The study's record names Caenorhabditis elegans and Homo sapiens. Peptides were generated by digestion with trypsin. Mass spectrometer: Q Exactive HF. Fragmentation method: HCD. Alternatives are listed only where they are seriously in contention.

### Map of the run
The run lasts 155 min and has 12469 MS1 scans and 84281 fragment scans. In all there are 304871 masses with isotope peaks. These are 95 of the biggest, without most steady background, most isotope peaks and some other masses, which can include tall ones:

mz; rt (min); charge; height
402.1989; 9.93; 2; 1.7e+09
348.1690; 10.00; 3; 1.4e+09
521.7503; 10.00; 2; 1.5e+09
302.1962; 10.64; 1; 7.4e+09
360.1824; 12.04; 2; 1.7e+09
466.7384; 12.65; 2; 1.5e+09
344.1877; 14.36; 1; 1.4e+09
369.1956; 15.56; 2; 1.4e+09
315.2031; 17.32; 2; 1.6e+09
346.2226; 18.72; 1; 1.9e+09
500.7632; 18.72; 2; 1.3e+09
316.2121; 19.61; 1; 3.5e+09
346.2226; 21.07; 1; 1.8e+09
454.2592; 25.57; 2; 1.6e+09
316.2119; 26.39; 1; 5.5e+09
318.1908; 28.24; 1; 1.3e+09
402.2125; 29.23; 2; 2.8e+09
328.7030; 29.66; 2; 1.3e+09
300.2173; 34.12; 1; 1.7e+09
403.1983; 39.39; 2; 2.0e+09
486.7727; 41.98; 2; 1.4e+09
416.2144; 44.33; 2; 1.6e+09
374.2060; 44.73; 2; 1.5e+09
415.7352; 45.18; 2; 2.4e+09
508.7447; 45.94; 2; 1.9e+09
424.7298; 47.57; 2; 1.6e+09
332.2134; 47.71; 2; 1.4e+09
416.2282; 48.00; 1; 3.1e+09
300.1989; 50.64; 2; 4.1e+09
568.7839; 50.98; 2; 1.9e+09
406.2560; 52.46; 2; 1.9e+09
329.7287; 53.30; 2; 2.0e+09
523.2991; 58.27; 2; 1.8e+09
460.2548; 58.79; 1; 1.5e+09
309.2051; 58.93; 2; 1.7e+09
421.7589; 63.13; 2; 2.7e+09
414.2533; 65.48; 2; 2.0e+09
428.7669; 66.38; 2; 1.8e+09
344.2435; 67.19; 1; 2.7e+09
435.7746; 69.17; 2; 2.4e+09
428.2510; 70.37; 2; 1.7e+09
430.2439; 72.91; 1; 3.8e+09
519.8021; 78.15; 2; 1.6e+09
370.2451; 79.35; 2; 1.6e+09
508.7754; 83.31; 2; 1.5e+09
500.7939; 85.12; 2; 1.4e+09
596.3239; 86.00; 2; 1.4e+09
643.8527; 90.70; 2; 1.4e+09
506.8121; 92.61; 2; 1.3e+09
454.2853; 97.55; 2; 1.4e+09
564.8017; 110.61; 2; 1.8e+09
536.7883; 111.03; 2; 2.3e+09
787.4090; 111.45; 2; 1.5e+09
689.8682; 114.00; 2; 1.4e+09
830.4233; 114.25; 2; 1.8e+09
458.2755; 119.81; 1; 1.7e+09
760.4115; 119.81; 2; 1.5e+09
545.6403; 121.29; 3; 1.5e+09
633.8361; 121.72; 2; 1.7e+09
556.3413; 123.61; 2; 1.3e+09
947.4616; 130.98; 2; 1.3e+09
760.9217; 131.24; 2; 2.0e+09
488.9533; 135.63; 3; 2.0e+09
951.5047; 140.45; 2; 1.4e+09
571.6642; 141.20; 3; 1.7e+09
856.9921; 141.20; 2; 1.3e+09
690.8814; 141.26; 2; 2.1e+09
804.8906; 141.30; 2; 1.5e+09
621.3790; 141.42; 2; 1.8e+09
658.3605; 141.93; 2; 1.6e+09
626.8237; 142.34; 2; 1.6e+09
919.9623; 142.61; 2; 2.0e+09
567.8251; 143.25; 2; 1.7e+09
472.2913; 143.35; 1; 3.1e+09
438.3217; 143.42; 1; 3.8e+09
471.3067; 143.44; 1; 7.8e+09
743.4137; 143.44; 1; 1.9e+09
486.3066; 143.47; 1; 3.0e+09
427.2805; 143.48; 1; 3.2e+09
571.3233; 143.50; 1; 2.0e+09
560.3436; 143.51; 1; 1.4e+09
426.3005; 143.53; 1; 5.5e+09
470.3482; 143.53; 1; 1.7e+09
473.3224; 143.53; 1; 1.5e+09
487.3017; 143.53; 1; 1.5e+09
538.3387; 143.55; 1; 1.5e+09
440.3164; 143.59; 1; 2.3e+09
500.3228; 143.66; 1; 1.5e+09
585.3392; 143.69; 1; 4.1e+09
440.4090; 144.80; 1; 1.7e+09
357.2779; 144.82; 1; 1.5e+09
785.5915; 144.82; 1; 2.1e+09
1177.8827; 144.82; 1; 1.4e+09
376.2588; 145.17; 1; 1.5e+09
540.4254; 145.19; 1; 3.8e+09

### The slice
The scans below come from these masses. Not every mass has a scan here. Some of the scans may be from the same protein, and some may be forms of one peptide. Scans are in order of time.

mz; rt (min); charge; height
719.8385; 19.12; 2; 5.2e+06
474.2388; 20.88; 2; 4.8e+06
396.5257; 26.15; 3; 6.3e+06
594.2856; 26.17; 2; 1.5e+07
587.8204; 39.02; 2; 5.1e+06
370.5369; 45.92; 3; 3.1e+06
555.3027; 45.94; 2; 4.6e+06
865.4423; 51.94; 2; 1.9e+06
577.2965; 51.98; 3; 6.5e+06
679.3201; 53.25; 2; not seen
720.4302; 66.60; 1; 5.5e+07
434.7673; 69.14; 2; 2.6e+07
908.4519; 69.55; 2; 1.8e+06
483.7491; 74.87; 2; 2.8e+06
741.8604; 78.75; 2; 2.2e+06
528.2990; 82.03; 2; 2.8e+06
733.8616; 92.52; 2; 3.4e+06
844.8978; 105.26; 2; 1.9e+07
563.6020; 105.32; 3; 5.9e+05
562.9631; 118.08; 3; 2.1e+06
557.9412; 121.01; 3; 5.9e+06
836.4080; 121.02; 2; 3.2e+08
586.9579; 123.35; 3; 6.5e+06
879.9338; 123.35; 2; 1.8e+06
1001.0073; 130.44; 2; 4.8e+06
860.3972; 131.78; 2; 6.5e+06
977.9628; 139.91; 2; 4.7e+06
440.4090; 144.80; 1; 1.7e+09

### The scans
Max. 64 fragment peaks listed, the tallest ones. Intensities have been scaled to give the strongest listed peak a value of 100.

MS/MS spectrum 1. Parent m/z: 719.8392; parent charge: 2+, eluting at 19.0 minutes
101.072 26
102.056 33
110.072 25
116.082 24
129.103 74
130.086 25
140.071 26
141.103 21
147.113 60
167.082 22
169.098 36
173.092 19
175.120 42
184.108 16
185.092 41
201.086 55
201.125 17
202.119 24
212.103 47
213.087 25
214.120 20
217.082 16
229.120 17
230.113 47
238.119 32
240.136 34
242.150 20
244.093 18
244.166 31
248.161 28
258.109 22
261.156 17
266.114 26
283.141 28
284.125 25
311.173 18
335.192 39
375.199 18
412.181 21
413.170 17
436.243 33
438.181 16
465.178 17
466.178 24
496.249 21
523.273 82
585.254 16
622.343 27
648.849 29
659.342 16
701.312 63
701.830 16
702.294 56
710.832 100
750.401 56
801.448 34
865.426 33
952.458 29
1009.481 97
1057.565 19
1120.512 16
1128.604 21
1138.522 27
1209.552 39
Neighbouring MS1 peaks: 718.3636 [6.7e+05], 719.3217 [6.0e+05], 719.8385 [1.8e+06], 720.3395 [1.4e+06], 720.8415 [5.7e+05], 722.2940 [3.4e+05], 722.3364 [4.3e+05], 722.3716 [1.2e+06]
Possible identities:
#1 QTAEGSDGAVSTSTK (99%)
What each peak is: y(1) 147.113; y(2) 248.161; y(3) 335.192; y(4) 436.243; y(5) 523.273; y(6) 622.343; y(8) 750.401; y(9) 865.426; y(10) 952.458; y(11) 1009.481; y(12) 1138.522; y(13) 1209.552; b(2) 230.113; y(1)-H2O 129.103; y(1)-NH3 130.086; y(12)-H2O 1120.512; b(2)-H2O 212.103; b(2)-NH3 213.087; b(3)-H2O 283.141; b(3)-NH3 284.125; b(4)-H2O 412.181; b(4)-NH3 413.170; a(1) 101.072; a(2) 202.119; p-H2O++ 710.832; internal-TA 173.092; internal-AE 201.086; internal-DGA 244.093; internal-AEG 258.109; imm. E 102.056

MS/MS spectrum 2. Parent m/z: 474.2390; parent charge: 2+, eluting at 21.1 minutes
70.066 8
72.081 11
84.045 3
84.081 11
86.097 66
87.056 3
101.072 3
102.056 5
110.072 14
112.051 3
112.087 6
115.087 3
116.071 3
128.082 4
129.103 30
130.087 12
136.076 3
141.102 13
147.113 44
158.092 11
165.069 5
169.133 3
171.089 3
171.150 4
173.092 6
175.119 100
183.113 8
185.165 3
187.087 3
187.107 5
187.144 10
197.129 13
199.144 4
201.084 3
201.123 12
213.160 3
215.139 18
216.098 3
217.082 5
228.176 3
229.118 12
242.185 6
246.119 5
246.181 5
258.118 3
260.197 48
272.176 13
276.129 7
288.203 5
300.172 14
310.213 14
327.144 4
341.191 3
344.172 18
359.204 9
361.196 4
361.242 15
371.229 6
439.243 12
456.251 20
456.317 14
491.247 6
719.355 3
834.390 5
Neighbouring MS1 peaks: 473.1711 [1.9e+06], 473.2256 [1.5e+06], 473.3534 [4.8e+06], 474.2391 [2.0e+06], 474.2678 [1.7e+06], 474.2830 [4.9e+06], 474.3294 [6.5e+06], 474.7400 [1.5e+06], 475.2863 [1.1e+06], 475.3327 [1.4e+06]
Possible identities:
#1 LDEVTNEK (95%)
What each peak is: y(1) 147.113; y(4) 491.247; y(6) 719.355; y(7) 834.390; b(2) 229.118; y(1)-H2O 129.103; y(1)-NH3 130.087; a(2) 201.123; imm. V 72.081; imm. E-H2O 84.045; imm. K-NH3 84.081; imm. L/I 86.097; imm. N 87.056; imm. E 102.056

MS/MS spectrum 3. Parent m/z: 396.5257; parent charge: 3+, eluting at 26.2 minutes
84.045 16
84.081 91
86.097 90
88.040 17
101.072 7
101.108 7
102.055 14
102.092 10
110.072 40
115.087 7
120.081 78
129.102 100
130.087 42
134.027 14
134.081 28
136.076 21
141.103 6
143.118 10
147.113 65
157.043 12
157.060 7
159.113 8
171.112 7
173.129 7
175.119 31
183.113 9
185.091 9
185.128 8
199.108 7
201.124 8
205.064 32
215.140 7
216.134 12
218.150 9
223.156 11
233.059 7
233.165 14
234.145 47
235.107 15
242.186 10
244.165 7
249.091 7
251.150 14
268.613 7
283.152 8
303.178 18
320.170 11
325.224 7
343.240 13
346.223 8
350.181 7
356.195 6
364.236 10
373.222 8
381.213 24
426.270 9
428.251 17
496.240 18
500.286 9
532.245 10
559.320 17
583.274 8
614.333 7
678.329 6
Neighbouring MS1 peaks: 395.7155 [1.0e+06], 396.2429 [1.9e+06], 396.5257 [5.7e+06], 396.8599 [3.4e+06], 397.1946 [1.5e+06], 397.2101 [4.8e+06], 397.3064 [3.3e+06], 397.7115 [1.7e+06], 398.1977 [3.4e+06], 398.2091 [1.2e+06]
Possible identities:
#1 KLTM(ox)DSDFSK (99%)
What each peak is: y(1) 147.113; y(2) 234.145; y(3) 381.213; y(4) 496.240; y(5) 583.274; b(2) 242.186; y(1)-H2O 129.102; y(1)-NH3 130.087; y(2)-H2O 216.134; b(3)-H2O 325.224; b(4)-CH4SO 426.270; a(1) 101.108; imm. K-NH3 84.081; imm. L/I 86.097; imm. D 88.040; imm. F 120.081

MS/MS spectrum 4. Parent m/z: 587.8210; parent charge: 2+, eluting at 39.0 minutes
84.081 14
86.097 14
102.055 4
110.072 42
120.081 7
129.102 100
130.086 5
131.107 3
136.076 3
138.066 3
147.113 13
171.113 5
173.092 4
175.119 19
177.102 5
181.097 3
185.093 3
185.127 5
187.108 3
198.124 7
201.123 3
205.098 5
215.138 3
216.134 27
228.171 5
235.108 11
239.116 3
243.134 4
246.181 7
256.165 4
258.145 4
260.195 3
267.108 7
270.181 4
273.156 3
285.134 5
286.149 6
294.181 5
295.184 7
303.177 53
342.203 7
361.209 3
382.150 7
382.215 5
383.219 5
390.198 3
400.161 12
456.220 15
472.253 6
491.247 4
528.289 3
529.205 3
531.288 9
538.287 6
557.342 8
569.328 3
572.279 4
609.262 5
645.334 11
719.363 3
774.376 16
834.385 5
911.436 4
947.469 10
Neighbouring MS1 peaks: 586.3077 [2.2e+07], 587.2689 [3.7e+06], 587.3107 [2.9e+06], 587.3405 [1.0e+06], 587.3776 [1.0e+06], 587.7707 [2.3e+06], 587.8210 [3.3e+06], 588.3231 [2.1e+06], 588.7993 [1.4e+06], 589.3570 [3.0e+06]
Relative to scan 2, this peptide measures about 227.16 Da heavier. Shared peaks include that scan's y(1), y(4), y(6) and y(7).
Possible identities:
#1 VKLDEVTNEK (90%)
What each peak is: y(1) 147.113; y(3) 390.198; y(4) 491.247; y(6) 719.363; y(7) 834.385; y(8) 947.469; y(9)++ 538.287; b(2) 228.171; y(1)-H2O 129.102; y(1)-NH3 130.086; y(2)-H2O 258.145; imm. K-NH3 84.081; imm. L/I 86.097; imm. E 102.055

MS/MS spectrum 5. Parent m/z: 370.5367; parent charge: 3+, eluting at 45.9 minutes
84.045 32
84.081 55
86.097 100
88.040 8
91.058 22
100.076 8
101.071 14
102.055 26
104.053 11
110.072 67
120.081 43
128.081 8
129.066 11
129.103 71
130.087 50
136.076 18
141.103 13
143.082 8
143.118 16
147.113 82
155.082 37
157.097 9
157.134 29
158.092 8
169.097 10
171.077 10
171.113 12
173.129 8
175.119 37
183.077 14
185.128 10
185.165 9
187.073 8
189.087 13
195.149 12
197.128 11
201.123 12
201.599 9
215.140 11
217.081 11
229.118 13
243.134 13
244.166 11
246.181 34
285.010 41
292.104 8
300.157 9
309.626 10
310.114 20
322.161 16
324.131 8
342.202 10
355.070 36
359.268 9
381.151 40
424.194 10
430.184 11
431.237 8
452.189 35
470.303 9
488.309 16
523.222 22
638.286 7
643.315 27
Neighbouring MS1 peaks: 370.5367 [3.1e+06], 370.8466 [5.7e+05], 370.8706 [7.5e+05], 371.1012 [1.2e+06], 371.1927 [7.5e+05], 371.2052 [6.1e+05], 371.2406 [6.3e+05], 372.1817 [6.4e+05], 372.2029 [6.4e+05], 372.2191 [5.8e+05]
Possible identities:
#1 HGDAAAVELVK (99%)
What each peak is: y(1) 147.113; y(2) 246.181; y(3) 359.268; y(4) 488.309; b(3) 310.114; b(4) 381.151; b(5) 452.189; b(6) 523.222; y(1)-H2O 129.103; y(1)-NH3 130.087; b(3)-H2O 292.104; a(5) 424.194; internal-AVE 300.157; internal-VEL 342.202; imm. E-H2O 84.045; imm. K-NH3 84.081; imm. L/I 86.097; imm. D 88.040; imm. E 102.055; imm. H 110.072

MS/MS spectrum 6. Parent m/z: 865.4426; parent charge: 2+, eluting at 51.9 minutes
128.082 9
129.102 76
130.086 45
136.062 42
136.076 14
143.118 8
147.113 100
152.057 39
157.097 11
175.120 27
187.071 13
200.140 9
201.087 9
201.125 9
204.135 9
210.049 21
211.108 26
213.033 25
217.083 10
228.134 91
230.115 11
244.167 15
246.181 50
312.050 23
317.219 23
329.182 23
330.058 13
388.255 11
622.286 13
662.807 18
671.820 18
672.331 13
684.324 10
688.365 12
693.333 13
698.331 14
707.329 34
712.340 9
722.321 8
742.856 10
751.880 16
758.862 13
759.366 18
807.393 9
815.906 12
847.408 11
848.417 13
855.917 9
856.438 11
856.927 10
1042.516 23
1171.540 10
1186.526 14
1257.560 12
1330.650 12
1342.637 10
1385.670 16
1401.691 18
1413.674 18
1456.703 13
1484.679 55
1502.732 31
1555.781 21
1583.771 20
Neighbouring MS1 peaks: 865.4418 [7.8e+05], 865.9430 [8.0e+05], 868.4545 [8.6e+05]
Possible identities:
#1 VQTAEEIRDEGNAAVK (99%)
What each peak is: y(1) 147.113; y(2) 246.181; y(3) 317.219; y(4) 388.255; y(7) 688.365; y(12) 1330.650; y(13) 1401.691; y(14) 1502.732; y(14)++ 751.880; y(15)++ 815.906; b(2) 228.134; b(3) 329.182; b(9) 1042.516; b(10) 1171.540; b(12) 1342.637; b(12)++ 671.820; b(13) 1413.674; b(13)++ 707.329; b(14) 1484.679; b(14)++ 742.856; b(15) 1583.771; y(1)-H2O 129.102; y(1)-NH3 130.086; y(15)-NH3++ 807.393; b(2)-NH3 211.108; b(12)-H2O++ 662.807; b(13)-H2O++ 698.331; a(2) 200.140; a(13) 1385.670; a(14) 1456.703; a(15) 1555.781; p-H2O++ 856.438; p-NH3++ 856.927; internal-EG 187.071; internal-AE 201.087; internal-QT 230.115

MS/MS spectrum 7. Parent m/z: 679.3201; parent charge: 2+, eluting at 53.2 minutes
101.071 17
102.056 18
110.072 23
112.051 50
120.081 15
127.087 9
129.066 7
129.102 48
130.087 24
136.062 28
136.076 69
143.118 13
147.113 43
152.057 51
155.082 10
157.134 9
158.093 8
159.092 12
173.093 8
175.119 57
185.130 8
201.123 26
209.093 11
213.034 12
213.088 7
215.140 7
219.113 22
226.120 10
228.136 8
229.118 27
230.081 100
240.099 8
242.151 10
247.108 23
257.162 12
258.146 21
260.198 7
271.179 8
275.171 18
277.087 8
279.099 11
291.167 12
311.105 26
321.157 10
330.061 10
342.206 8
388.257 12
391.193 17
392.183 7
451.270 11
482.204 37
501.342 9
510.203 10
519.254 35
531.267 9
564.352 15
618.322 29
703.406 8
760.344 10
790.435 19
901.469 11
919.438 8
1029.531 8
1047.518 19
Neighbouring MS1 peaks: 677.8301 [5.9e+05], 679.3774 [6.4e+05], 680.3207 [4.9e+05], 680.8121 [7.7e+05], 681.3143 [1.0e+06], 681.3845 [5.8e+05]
Possible identities:
#1 YM(ox)EQSSDLLQK (99%)
What each peak is: y(1) 147.113; y(2) 275.171; y(3) 388.257; y(4) 501.342; y(6) 703.406; y(7) 790.435; y(9) 1047.518; b(2) 311.105; y(1)-H2O 129.102; y(1)-NH3 130.087; y(2)-H2O 257.162; y(2)-NH3 258.146; y(8)-NH3 901.469; y(9)-H2O 1029.531; b(2)-CH4SO 247.108; imm. Q 101.071; imm. E 102.056; imm. Y 136.076

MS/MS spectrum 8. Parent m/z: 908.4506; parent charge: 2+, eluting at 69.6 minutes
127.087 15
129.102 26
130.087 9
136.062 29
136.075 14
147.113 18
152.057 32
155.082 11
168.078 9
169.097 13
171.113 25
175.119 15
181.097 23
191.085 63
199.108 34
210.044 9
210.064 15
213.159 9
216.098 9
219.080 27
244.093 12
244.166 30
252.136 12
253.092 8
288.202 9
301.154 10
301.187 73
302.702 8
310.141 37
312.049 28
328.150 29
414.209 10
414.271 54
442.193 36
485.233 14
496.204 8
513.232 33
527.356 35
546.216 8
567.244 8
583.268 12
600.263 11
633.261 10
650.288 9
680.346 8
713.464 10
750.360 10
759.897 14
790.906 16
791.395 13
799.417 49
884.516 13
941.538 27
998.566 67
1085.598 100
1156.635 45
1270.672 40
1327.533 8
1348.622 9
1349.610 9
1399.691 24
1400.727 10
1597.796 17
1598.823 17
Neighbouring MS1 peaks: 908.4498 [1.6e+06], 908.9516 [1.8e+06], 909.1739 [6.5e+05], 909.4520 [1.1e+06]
Possible identities:
#1 M(ox)APTENASGGGNSVILGPK (99%)
What each peak is: y(1) 147.113; y(2) 244.166; y(3) 301.187; y(4) 414.271; y(5) 527.356; y(7) 713.464; y(9) 884.516; y(10) 941.538; y(11) 998.566; y(12) 1085.598; y(13) 1156.635; y(14) 1270.672; y(17) 1597.796; y(17)++ 799.417; b(2) 219.080; b(5) 546.216; y(1)-H2O 129.102; y(1)-NH3 130.087; y(17)-NH3++ 790.906; b(2)-CH4SO 155.082; b(3)-CH4SO 252.136; a(2) 191.085; internal-AP 169.097; internal-LG 171.113; internal-PT-H2O 181.097; internal-PT 199.108; internal-VI 213.159; internal-ASG 216.098; internal-EN 244.093; internal-PTE-H2O 310.141; internal-PTE 328.150; internal-PTEN 442.193; internal-PTENA 513.232; internal-PTENAS 600.263

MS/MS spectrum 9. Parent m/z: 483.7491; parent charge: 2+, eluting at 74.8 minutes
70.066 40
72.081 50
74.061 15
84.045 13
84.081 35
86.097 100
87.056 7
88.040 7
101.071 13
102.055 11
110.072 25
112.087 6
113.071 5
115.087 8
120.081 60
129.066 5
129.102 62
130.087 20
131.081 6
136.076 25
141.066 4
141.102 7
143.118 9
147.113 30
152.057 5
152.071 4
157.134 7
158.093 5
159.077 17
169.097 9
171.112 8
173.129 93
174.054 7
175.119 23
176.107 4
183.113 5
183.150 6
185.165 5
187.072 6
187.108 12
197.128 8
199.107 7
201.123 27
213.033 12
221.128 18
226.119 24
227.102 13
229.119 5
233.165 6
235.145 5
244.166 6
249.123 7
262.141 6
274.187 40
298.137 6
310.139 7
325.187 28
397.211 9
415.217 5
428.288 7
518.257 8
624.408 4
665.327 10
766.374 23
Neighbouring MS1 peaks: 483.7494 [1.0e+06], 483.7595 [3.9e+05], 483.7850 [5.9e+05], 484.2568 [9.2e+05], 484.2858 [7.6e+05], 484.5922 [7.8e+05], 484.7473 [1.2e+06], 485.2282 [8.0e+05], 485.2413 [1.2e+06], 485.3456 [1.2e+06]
Possible identities:
#1 SITFEDVR (98%)
What each peak is: y(1) 175.119; y(2) 274.187; y(4) 518.257; y(5) 665.327; y(6) 766.374; b(2) 201.123; y(1)-NH3 158.093; b(2)-H2O 183.113; a(2) 173.129; internal-TF-CO 221.128; internal-TF 249.123; imm. V 72.081; imm. T 74.061; imm. E-H2O 84.045; imm. L/I 86.097; imm. D 88.040; imm. E 102.055; imm. R-NH3 112.087; imm. F 120.081

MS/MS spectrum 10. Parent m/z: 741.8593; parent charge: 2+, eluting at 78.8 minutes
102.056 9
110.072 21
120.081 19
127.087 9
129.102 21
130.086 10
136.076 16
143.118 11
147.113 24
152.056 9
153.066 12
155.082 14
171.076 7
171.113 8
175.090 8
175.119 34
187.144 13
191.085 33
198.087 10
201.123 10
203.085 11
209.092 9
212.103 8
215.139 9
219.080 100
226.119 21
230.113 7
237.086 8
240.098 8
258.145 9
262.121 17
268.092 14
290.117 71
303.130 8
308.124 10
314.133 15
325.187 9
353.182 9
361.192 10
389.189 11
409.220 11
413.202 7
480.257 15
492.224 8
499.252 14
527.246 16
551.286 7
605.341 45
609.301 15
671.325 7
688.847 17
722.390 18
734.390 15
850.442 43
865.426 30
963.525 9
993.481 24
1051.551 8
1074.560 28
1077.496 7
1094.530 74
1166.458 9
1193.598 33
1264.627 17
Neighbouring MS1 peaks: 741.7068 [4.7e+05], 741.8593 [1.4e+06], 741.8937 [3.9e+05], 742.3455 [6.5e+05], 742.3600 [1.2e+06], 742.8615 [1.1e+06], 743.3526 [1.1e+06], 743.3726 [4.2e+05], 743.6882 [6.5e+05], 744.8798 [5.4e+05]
Possible identities:
#1 M(ox)AAVTQMEPVYAR (99%)
What each peak is: y(1) 175.119; y(3) 409.220; y(5) 605.341; y(6) 734.390; y(7) 865.426; y(8) 993.481; y(9) 1094.530; y(10) 1193.598; y(11) 1264.627; b(2) 219.080; b(3) 290.117; b(4) 389.189; y(9)-NH3 1077.496; b(2)-CH4SO 155.082; b(3)-CH4SO 226.119; b(4)-CH4SO 325.187; a(2) 191.085; a(3) 262.121; a(4) 361.192; internal-AV-CO 143.118; internal-AV 171.113; internal-VT 201.123; internal-TQ-H2O 212.103; internal-TQ 230.113; imm. E 102.056; imm. Y 136.076

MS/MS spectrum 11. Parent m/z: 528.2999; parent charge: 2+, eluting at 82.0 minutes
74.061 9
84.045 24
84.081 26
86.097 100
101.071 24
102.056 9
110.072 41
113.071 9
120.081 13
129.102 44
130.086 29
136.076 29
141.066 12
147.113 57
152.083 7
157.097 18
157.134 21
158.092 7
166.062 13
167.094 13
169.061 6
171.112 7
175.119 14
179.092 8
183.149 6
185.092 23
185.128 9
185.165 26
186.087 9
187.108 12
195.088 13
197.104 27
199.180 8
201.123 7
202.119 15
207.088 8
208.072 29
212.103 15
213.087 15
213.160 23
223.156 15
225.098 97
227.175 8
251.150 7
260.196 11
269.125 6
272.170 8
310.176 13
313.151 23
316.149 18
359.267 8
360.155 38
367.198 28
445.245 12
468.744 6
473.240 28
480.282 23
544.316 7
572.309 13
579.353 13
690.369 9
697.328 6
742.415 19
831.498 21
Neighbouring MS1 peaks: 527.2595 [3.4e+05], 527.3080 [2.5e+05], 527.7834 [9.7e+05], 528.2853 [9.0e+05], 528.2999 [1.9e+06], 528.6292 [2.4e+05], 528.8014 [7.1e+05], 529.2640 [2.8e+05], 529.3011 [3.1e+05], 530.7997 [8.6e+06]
Possible identities:
#1 SHPDFIVLK (99%)
What each peak is: y(1) 147.113; y(2) 260.196; y(3) 359.267; y(7) 831.498; b(2) 225.098; b(6) 697.328; y(1)-H2O 129.102; y(1)-NH3 130.086; b(2)-H2O 207.088; a(2) 197.104; internal-PDF 360.155; internal-PDFI 473.240; internal-PDFIV 572.309; imm. K-NH3 84.081; imm. L/I 86.097; imm. H 110.072; imm. F 120.081

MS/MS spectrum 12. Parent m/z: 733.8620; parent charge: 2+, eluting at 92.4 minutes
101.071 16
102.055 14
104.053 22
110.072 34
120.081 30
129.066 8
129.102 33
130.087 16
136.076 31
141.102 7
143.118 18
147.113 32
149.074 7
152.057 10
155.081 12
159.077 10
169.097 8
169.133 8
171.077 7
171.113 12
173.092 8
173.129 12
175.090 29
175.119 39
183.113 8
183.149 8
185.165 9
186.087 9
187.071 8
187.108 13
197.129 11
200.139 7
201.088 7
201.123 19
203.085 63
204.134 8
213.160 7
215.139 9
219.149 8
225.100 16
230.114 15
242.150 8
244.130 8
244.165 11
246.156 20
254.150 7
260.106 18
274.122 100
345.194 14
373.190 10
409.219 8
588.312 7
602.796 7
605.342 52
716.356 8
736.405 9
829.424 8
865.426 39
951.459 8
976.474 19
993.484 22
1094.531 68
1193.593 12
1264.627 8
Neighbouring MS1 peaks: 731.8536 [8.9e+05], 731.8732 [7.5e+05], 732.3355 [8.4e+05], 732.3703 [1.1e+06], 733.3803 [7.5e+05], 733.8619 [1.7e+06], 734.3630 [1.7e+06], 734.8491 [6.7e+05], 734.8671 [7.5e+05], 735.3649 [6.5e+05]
Against scan 10, this peptide measures about 15.99 Da lighter. Shared peaks include scan 10's y(1), y(3), y(5), y(7), y(8), y(9), y(10) and y(11). Moved by the same mass: that scan's b(2) to 203.085, b(3) to 274.122, b(4) to 373.190.
Possible identities:
#1 MAAVTQMEPVYAR (99%)
What each peak is: y(1) 175.119; y(2) 246.156; y(3) 409.219; y(5) 605.342; y(7) 865.426; y(8) 993.484; y(9) 1094.531; y(10) 1193.593; y(11) 1264.627; b(2) 203.085; b(3) 274.122; b(4) 373.190; y(5)-NH3 588.312; a(2) 175.090; a(4) 345.194; internal-AV-CO 143.118; internal-PV-CO 169.133; internal-AV 171.113; internal-VT-CO 173.129; internal-VT-H2O 183.113; internal-PV 197.129; internal-VT 201.123; internal-TQ 230.114; internal-AAV 242.150; internal-QM 260.106; imm. Q 101.071; imm. E 102.055; imm. M 104.053; imm. Y 136.076

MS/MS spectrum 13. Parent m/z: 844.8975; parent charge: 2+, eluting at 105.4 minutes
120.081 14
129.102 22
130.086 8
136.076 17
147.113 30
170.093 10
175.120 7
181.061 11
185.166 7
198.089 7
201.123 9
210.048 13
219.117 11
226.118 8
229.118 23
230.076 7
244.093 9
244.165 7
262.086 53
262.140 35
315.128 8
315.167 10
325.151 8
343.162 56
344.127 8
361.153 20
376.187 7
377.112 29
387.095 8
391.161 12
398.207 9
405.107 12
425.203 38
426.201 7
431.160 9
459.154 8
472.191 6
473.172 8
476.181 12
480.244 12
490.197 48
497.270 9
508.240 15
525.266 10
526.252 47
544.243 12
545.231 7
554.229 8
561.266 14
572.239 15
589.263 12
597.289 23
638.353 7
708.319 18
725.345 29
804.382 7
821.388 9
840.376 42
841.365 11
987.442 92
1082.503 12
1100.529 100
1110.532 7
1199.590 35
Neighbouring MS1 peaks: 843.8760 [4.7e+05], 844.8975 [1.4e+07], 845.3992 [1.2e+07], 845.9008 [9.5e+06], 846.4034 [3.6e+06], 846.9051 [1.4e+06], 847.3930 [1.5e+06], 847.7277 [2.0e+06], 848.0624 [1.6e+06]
Possible identities:
#1 LN(deam)NM(ox)VLFDQATYDK (98%)
What each peak is: y(1) 147.113; y(2) 262.140; y(3) 425.203; y(4) 526.252; y(5) 597.289; y(6) 725.345; y(7) 840.376; y(8) 987.442; y(9) 1100.529; y(10) 1199.590; b(2) 229.118; b(3) 343.162; b(4) 490.197; b(5) 589.263; y(1)-H2O 129.102; y(1)-NH3 130.086; y(4)-H2O 508.240; y(6)-NH3 708.319; b(3)-H2O 325.151; b(4)-CH4SO 426.201; b(4)-H2O 472.191; b(4)-NH3 473.172; b(5)-CH4SO 525.266; b(5)-NH3 572.239; b(6)-CH4SO 638.353; a(2) 201.123; a(3) 315.167; a(5) 561.266; internal-N(deam)N 230.076; internal-DQ 244.093; internal-NM(ox) 262.086; internal-DQA 315.128; internal-NM(ox)V 361.153; internal-LFD 376.187; internal-N(deam)NM(ox) 377.112; internal-FDQ 391.161; internal-N(deam)NM(ox)V 476.181; imm. F 120.081; imm. Y 136.076

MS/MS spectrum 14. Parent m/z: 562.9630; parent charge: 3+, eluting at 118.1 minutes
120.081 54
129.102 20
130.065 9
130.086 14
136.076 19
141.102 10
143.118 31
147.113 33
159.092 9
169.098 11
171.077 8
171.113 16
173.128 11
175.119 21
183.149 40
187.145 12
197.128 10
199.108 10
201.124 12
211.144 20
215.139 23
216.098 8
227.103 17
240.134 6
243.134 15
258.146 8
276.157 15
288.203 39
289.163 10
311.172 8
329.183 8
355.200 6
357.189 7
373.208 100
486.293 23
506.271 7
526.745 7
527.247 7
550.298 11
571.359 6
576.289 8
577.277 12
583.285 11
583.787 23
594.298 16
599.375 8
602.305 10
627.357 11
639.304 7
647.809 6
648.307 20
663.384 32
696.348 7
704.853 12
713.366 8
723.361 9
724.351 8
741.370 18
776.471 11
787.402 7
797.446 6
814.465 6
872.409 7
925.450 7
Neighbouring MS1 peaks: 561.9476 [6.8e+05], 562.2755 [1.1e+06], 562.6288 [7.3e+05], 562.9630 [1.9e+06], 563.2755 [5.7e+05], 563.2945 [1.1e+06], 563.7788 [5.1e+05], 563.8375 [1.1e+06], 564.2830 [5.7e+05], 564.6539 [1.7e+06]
Possible identities:
#1 QAHSLGFMNTIIPEK isolated at M+1 (99%)
What each peak is: y(1) 147.113; y(2) 276.157; y(3) 373.208; y(4) 486.293; y(5) 599.375; y(7) 814.465; b(6) 594.298; b(7) 741.370; b(8) 872.409; y(1)-H2O 129.102; y(1)-NH3 130.086; y(2)-H2O 258.146; y(3)-H2O 355.200; y(7)-NH3 797.446; b(6)-H2O 576.289; b(6)-NH3 577.277; b(7)-H2O 723.361; b(7)-NH3 724.351; internal-NTI-H2O 311.172; internal-NTI 329.183; imm. F 120.081

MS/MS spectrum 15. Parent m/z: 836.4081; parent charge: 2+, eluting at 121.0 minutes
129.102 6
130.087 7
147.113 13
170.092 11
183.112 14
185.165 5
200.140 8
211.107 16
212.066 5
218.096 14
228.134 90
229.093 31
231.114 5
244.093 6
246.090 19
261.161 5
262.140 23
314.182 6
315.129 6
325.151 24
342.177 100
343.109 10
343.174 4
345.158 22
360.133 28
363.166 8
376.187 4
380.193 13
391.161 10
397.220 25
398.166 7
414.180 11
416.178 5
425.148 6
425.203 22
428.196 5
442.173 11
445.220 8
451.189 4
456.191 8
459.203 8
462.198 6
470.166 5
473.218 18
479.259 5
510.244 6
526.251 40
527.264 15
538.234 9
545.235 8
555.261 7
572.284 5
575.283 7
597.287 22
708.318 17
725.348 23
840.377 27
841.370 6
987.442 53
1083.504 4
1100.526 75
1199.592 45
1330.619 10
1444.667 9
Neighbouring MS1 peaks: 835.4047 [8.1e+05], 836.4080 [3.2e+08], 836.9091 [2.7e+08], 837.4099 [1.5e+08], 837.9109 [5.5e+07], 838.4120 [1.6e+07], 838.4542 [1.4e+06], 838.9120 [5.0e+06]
Relative to scan 13, this peptide measures about 16.98 Da lighter. Recurring here: that scan's y(3), y(4), y(5), y(6), y(7), y(8), y(9) and y(10). Moved by the same mass: scan 13's b(4) to 473.218, b(5) to 572.284.
Possible identities:
#1 LNNMVLFDQATYDK (99%)
What each peak is: y(1) 147.113; y(2) 262.140; y(3) 425.203; y(4) 526.251; y(5) 597.287; y(6) 725.348; y(7) 840.377; y(8) 987.442; y(9) 1100.526; y(10) 1199.592; y(12) 1444.667; b(2) 228.134; b(3) 342.177; b(4) 473.218; b(5) 572.284; y(1)-H2O 129.102; y(1)-NH3 130.087; y(6)-NH3 708.318; y(9)-NH3 1083.504; b(2)-NH3 211.107; b(3)-NH3 325.151; b(4)-NH3 456.191; b(5)-NH3 555.261; a(2) 200.140; a(3) 314.182; a(4) 445.220; internal-NM-CO 218.096; internal-NN 229.093; internal-DQ 244.093; internal-NM 246.090; internal-LF 261.161; internal-DQA 315.129; internal-NMV 345.158; internal-NNM 360.133; internal-LFD 376.187; internal-FDQ 391.161; internal-DQAT 416.178; internal-NNMV 459.203; internal-FDQA 462.198

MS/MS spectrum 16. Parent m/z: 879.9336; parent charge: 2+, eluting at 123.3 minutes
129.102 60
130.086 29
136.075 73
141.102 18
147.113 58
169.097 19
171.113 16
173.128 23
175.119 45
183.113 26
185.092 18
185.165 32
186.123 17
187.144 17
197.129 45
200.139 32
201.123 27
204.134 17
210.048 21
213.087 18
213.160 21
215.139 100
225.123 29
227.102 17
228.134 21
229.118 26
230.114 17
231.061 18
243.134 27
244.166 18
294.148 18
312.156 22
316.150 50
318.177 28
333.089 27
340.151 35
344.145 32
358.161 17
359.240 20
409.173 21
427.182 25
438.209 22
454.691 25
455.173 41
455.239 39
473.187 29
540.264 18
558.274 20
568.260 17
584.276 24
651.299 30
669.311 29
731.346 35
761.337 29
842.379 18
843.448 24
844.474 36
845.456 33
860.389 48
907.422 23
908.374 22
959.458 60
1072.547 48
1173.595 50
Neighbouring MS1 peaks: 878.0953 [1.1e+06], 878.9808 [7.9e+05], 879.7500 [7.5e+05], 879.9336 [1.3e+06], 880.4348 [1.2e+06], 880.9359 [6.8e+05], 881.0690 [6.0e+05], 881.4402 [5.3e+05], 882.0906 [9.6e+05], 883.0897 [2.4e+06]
Possible identities:
#1 ELDDLTLVEFEHNGK (99%)
What each peak is: y(1) 147.113; y(2) 204.134; y(3) 318.177; y(4) 455.239; y(5) 584.276; y(6) 731.346; y(7) 860.389; y(8) 959.458; y(9) 1072.547; y(10) 1173.595; b(2) 243.134; b(3) 358.161; b(4) 473.187; y(1)-H2O 129.102; y(1)-NH3 130.086; y(2)-H2O 186.123; y(4)-NH3 438.209; y(7)-H2O 842.379; b(2)-H2O 225.123; b(3)-H2O 340.151; b(4)-H2O 455.173; b(5)-H2O 568.260; b(6)-H2O 669.311; a(2) 215.139; internal-LV-CO 185.165; internal-LD-CO 201.123; internal-LV 213.160; internal-LD 229.118; internal-DD 231.061; internal-LDD 344.145

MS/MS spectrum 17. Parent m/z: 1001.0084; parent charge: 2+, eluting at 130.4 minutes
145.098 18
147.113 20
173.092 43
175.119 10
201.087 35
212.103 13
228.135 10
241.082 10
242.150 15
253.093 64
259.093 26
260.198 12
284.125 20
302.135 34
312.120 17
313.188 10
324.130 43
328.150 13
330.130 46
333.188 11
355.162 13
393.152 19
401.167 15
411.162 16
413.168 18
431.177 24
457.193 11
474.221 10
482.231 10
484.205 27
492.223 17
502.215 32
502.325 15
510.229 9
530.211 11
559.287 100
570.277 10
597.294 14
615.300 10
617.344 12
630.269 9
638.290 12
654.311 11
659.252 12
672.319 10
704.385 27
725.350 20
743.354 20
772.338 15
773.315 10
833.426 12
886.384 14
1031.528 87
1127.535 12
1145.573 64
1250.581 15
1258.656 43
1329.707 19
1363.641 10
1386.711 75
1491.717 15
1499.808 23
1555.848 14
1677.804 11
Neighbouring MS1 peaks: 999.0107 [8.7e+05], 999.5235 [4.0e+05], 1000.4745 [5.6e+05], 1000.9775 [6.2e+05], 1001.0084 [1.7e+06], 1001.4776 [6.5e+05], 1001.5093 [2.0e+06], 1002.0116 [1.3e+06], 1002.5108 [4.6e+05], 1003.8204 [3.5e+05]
Possible identities:
#1 TAEEALGAINPTESDELLK (99%)
What each peak is: y(1) 147.113; y(2) 260.198; y(4) 502.325; y(5) 617.344; y(6) 704.385; y(7) 833.426; y(9) 1031.528; y(10) 1145.573; y(11) 1258.656; y(13) 1386.711; y(14) 1499.808; b(2) 173.092; b(3) 302.135; b(4) 431.177; b(5) 502.215; b(6) 615.300; b(7) 672.319; b(8) 743.354; b(3)-H2O 284.125; b(4)-H2O 413.168; b(5)-H2O 484.205; b(6)-H2O 597.294; b(7)-H2O 654.311; b(8)-H2O 725.350; a(2) 145.098; a(5) 474.221; internal-AE 201.087; internal-NP 212.103; internal-IN 228.135; internal-EE-H2O 241.082; internal-ALG 242.150; internal-EE 259.093; internal-AEE-H2O 312.120; internal-ALGA 313.188; internal-PTE 328.150; internal-AEE 330.130; internal-AEEA 401.167; internal-PTESD 530.211; internal-PTESDE 659.252

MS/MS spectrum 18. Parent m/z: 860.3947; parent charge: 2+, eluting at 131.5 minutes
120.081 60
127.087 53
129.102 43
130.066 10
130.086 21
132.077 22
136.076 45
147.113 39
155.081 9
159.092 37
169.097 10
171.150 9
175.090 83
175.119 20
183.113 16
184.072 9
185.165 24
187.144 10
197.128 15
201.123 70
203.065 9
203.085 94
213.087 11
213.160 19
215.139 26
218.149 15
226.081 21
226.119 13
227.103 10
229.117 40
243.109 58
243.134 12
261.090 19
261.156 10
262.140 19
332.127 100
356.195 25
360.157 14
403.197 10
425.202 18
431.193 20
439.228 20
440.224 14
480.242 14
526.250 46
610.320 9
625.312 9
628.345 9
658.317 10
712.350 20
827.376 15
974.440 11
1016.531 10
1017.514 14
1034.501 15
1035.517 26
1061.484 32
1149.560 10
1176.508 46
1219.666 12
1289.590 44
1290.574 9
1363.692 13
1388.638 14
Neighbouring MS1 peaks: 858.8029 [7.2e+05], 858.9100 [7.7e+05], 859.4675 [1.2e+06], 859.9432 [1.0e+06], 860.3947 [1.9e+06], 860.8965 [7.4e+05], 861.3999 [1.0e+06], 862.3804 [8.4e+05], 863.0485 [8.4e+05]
Possible identities:
#1 AMEVLDSFDSVTYDK (99%)
What each peak is: y(1) 147.113; y(2) 262.140; y(3) 425.202; y(4) 526.250; y(5) 625.312; y(6) 712.350; y(7) 827.376; y(8) 974.440; y(9) 1061.484; y(10) 1176.508; y(11) 1289.590; y(12) 1388.638; b(2) 203.085; b(3) 332.127; b(4) 431.193; y(1)-H2O 129.102; y(1)-NH3 130.086; a(2) 175.090; a(4) 403.197; internal-VT-H2O 183.113; internal-VL-CO 185.165; internal-VT 201.123; internal-DS 203.065; internal-VL 213.160; internal-EV 229.117; internal-ME 261.090; internal-MEV 360.157; imm. F 120.081; imm. Y 136.076

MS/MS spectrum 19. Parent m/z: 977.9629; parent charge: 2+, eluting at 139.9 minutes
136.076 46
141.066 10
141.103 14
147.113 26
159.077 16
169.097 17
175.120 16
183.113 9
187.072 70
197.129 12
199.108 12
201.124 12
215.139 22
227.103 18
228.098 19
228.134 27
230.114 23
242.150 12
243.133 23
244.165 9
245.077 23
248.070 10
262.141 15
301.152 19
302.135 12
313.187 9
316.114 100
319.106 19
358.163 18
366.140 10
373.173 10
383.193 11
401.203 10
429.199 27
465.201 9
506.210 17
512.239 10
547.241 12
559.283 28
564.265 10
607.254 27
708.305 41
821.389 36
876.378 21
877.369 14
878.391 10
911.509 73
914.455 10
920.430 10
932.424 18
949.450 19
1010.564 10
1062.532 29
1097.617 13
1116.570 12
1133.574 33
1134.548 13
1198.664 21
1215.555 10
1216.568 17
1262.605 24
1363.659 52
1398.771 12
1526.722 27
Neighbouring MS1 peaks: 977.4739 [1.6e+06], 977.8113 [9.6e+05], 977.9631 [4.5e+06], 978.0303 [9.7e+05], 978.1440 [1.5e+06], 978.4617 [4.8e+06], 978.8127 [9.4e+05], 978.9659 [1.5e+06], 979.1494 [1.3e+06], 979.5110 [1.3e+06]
Possible identities:
#1 ADELYTEALQLTTDEDK (99%)
What each peak is: y(1) 147.113; y(2) 262.141; y(4) 506.210; y(5) 607.254; y(6) 708.305; y(7) 821.389; y(8) 949.450; y(9) 1062.532; y(10) 1133.574; y(11) 1262.605; y(12) 1363.659; y(13) 1526.722; b(2) 187.072; b(3) 316.114; b(4) 429.199; y(3)-H2O 373.173; y(8)-NH3 932.424; a(2) 159.077; a(4) 401.203; internal-LT-H2O 197.129; internal-LT 215.139; internal-LQ 242.150; internal-EL 243.133; internal-DE 245.077; internal-TEA 302.135; internal-ALQ 313.187; internal-DEL 358.163; internal-YTEA 465.201; imm. Y 136.076

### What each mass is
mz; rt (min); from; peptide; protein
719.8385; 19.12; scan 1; QTAEGSDGAVSTSTK; let-716
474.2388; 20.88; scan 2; LDEVTNEK; let-716
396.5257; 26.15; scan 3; KLTM(ox)DSDFSK; ndab-1
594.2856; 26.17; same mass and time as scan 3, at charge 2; KLTM(ox)DSDFSK; ndab-1
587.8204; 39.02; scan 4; VKLDEVTNEK; let-716
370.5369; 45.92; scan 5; HGDAAAVELVK; let-716
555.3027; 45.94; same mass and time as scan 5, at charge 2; HGDAAAVELVK; let-716
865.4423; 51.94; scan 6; VQTAEEIRDEGNAAVK; unc-45
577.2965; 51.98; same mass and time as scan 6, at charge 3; VQTAEEIRDEGNAAVK; unc-45
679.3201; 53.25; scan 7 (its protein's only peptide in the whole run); YM(ox)EQSSDLLQK; DUF148 domain-containing protein (Q9TXQ6) (rests on one peptide)
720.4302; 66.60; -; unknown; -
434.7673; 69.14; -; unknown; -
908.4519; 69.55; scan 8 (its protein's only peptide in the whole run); M(ox)APTENASGGGNSVILGPK; Uncharacterized protein (Q9U3S6) (rests on one peptide)
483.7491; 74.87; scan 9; SITFEDVR; acdh-8
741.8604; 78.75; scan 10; M(ox)AAVTQMEPVYAR; anp-1
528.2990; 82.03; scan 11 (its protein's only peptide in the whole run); SHPDFIVLK; Lamin (A0A078BPH9) (rests on one peptide)
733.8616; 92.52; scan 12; MAAVTQMEPVYAR; anp-1
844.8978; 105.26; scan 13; LN(deam)NM(ox)VLFDQATYDK; rps-25
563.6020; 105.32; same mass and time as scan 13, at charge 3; LN(deam)NM(ox)VLFDQATYDK; rps-25
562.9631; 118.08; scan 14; QAHSLGFMNTIIPEK isolated at M+1; acdh-8
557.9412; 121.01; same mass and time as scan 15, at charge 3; LNNMVLFDQATYDK; rps-25
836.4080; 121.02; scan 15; LNNMVLFDQATYDK; rps-25
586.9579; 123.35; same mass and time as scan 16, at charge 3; ELDDLTLVEFEHNGK; let-716
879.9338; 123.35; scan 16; ELDDLTLVEFEHNGK; let-716
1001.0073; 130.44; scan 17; TAEEALGAINPTESDELLK; let-716
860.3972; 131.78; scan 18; AMEVLDSFDSVTYDK; anp-1
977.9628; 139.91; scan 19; ADELYTEALQLTTDEDK; unc-45
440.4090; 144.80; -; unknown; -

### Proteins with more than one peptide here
- Scans 1, 2, 4, 5, 16 and 17: 6 peptides of rRNA biogenesis protein RRP5 (let-716, Q18038). These scans cover residues 2-11, 829-843, 980-994, 1508-1526 and 1714-1724 of its 1743 residues.
- Scans 6 and 19: 2 peptides of UNC-45 (unc-45, G5EG62). These scans cover residues 5-20 and 27-43 of its 961 residues.
- Scans 9 and 14: 2 peptides of medium-chain acyl-CoA dehydrogenase (acdh-8, Q21243). These scans cover residues 64-78 and 233-240 of its 412 residues.
- Scans 10, 12 and 18: 2 peptides of Aminopeptidase (anp-1, Q22317). These scans cover residues 219-231 and 471-485 of its 988 residues.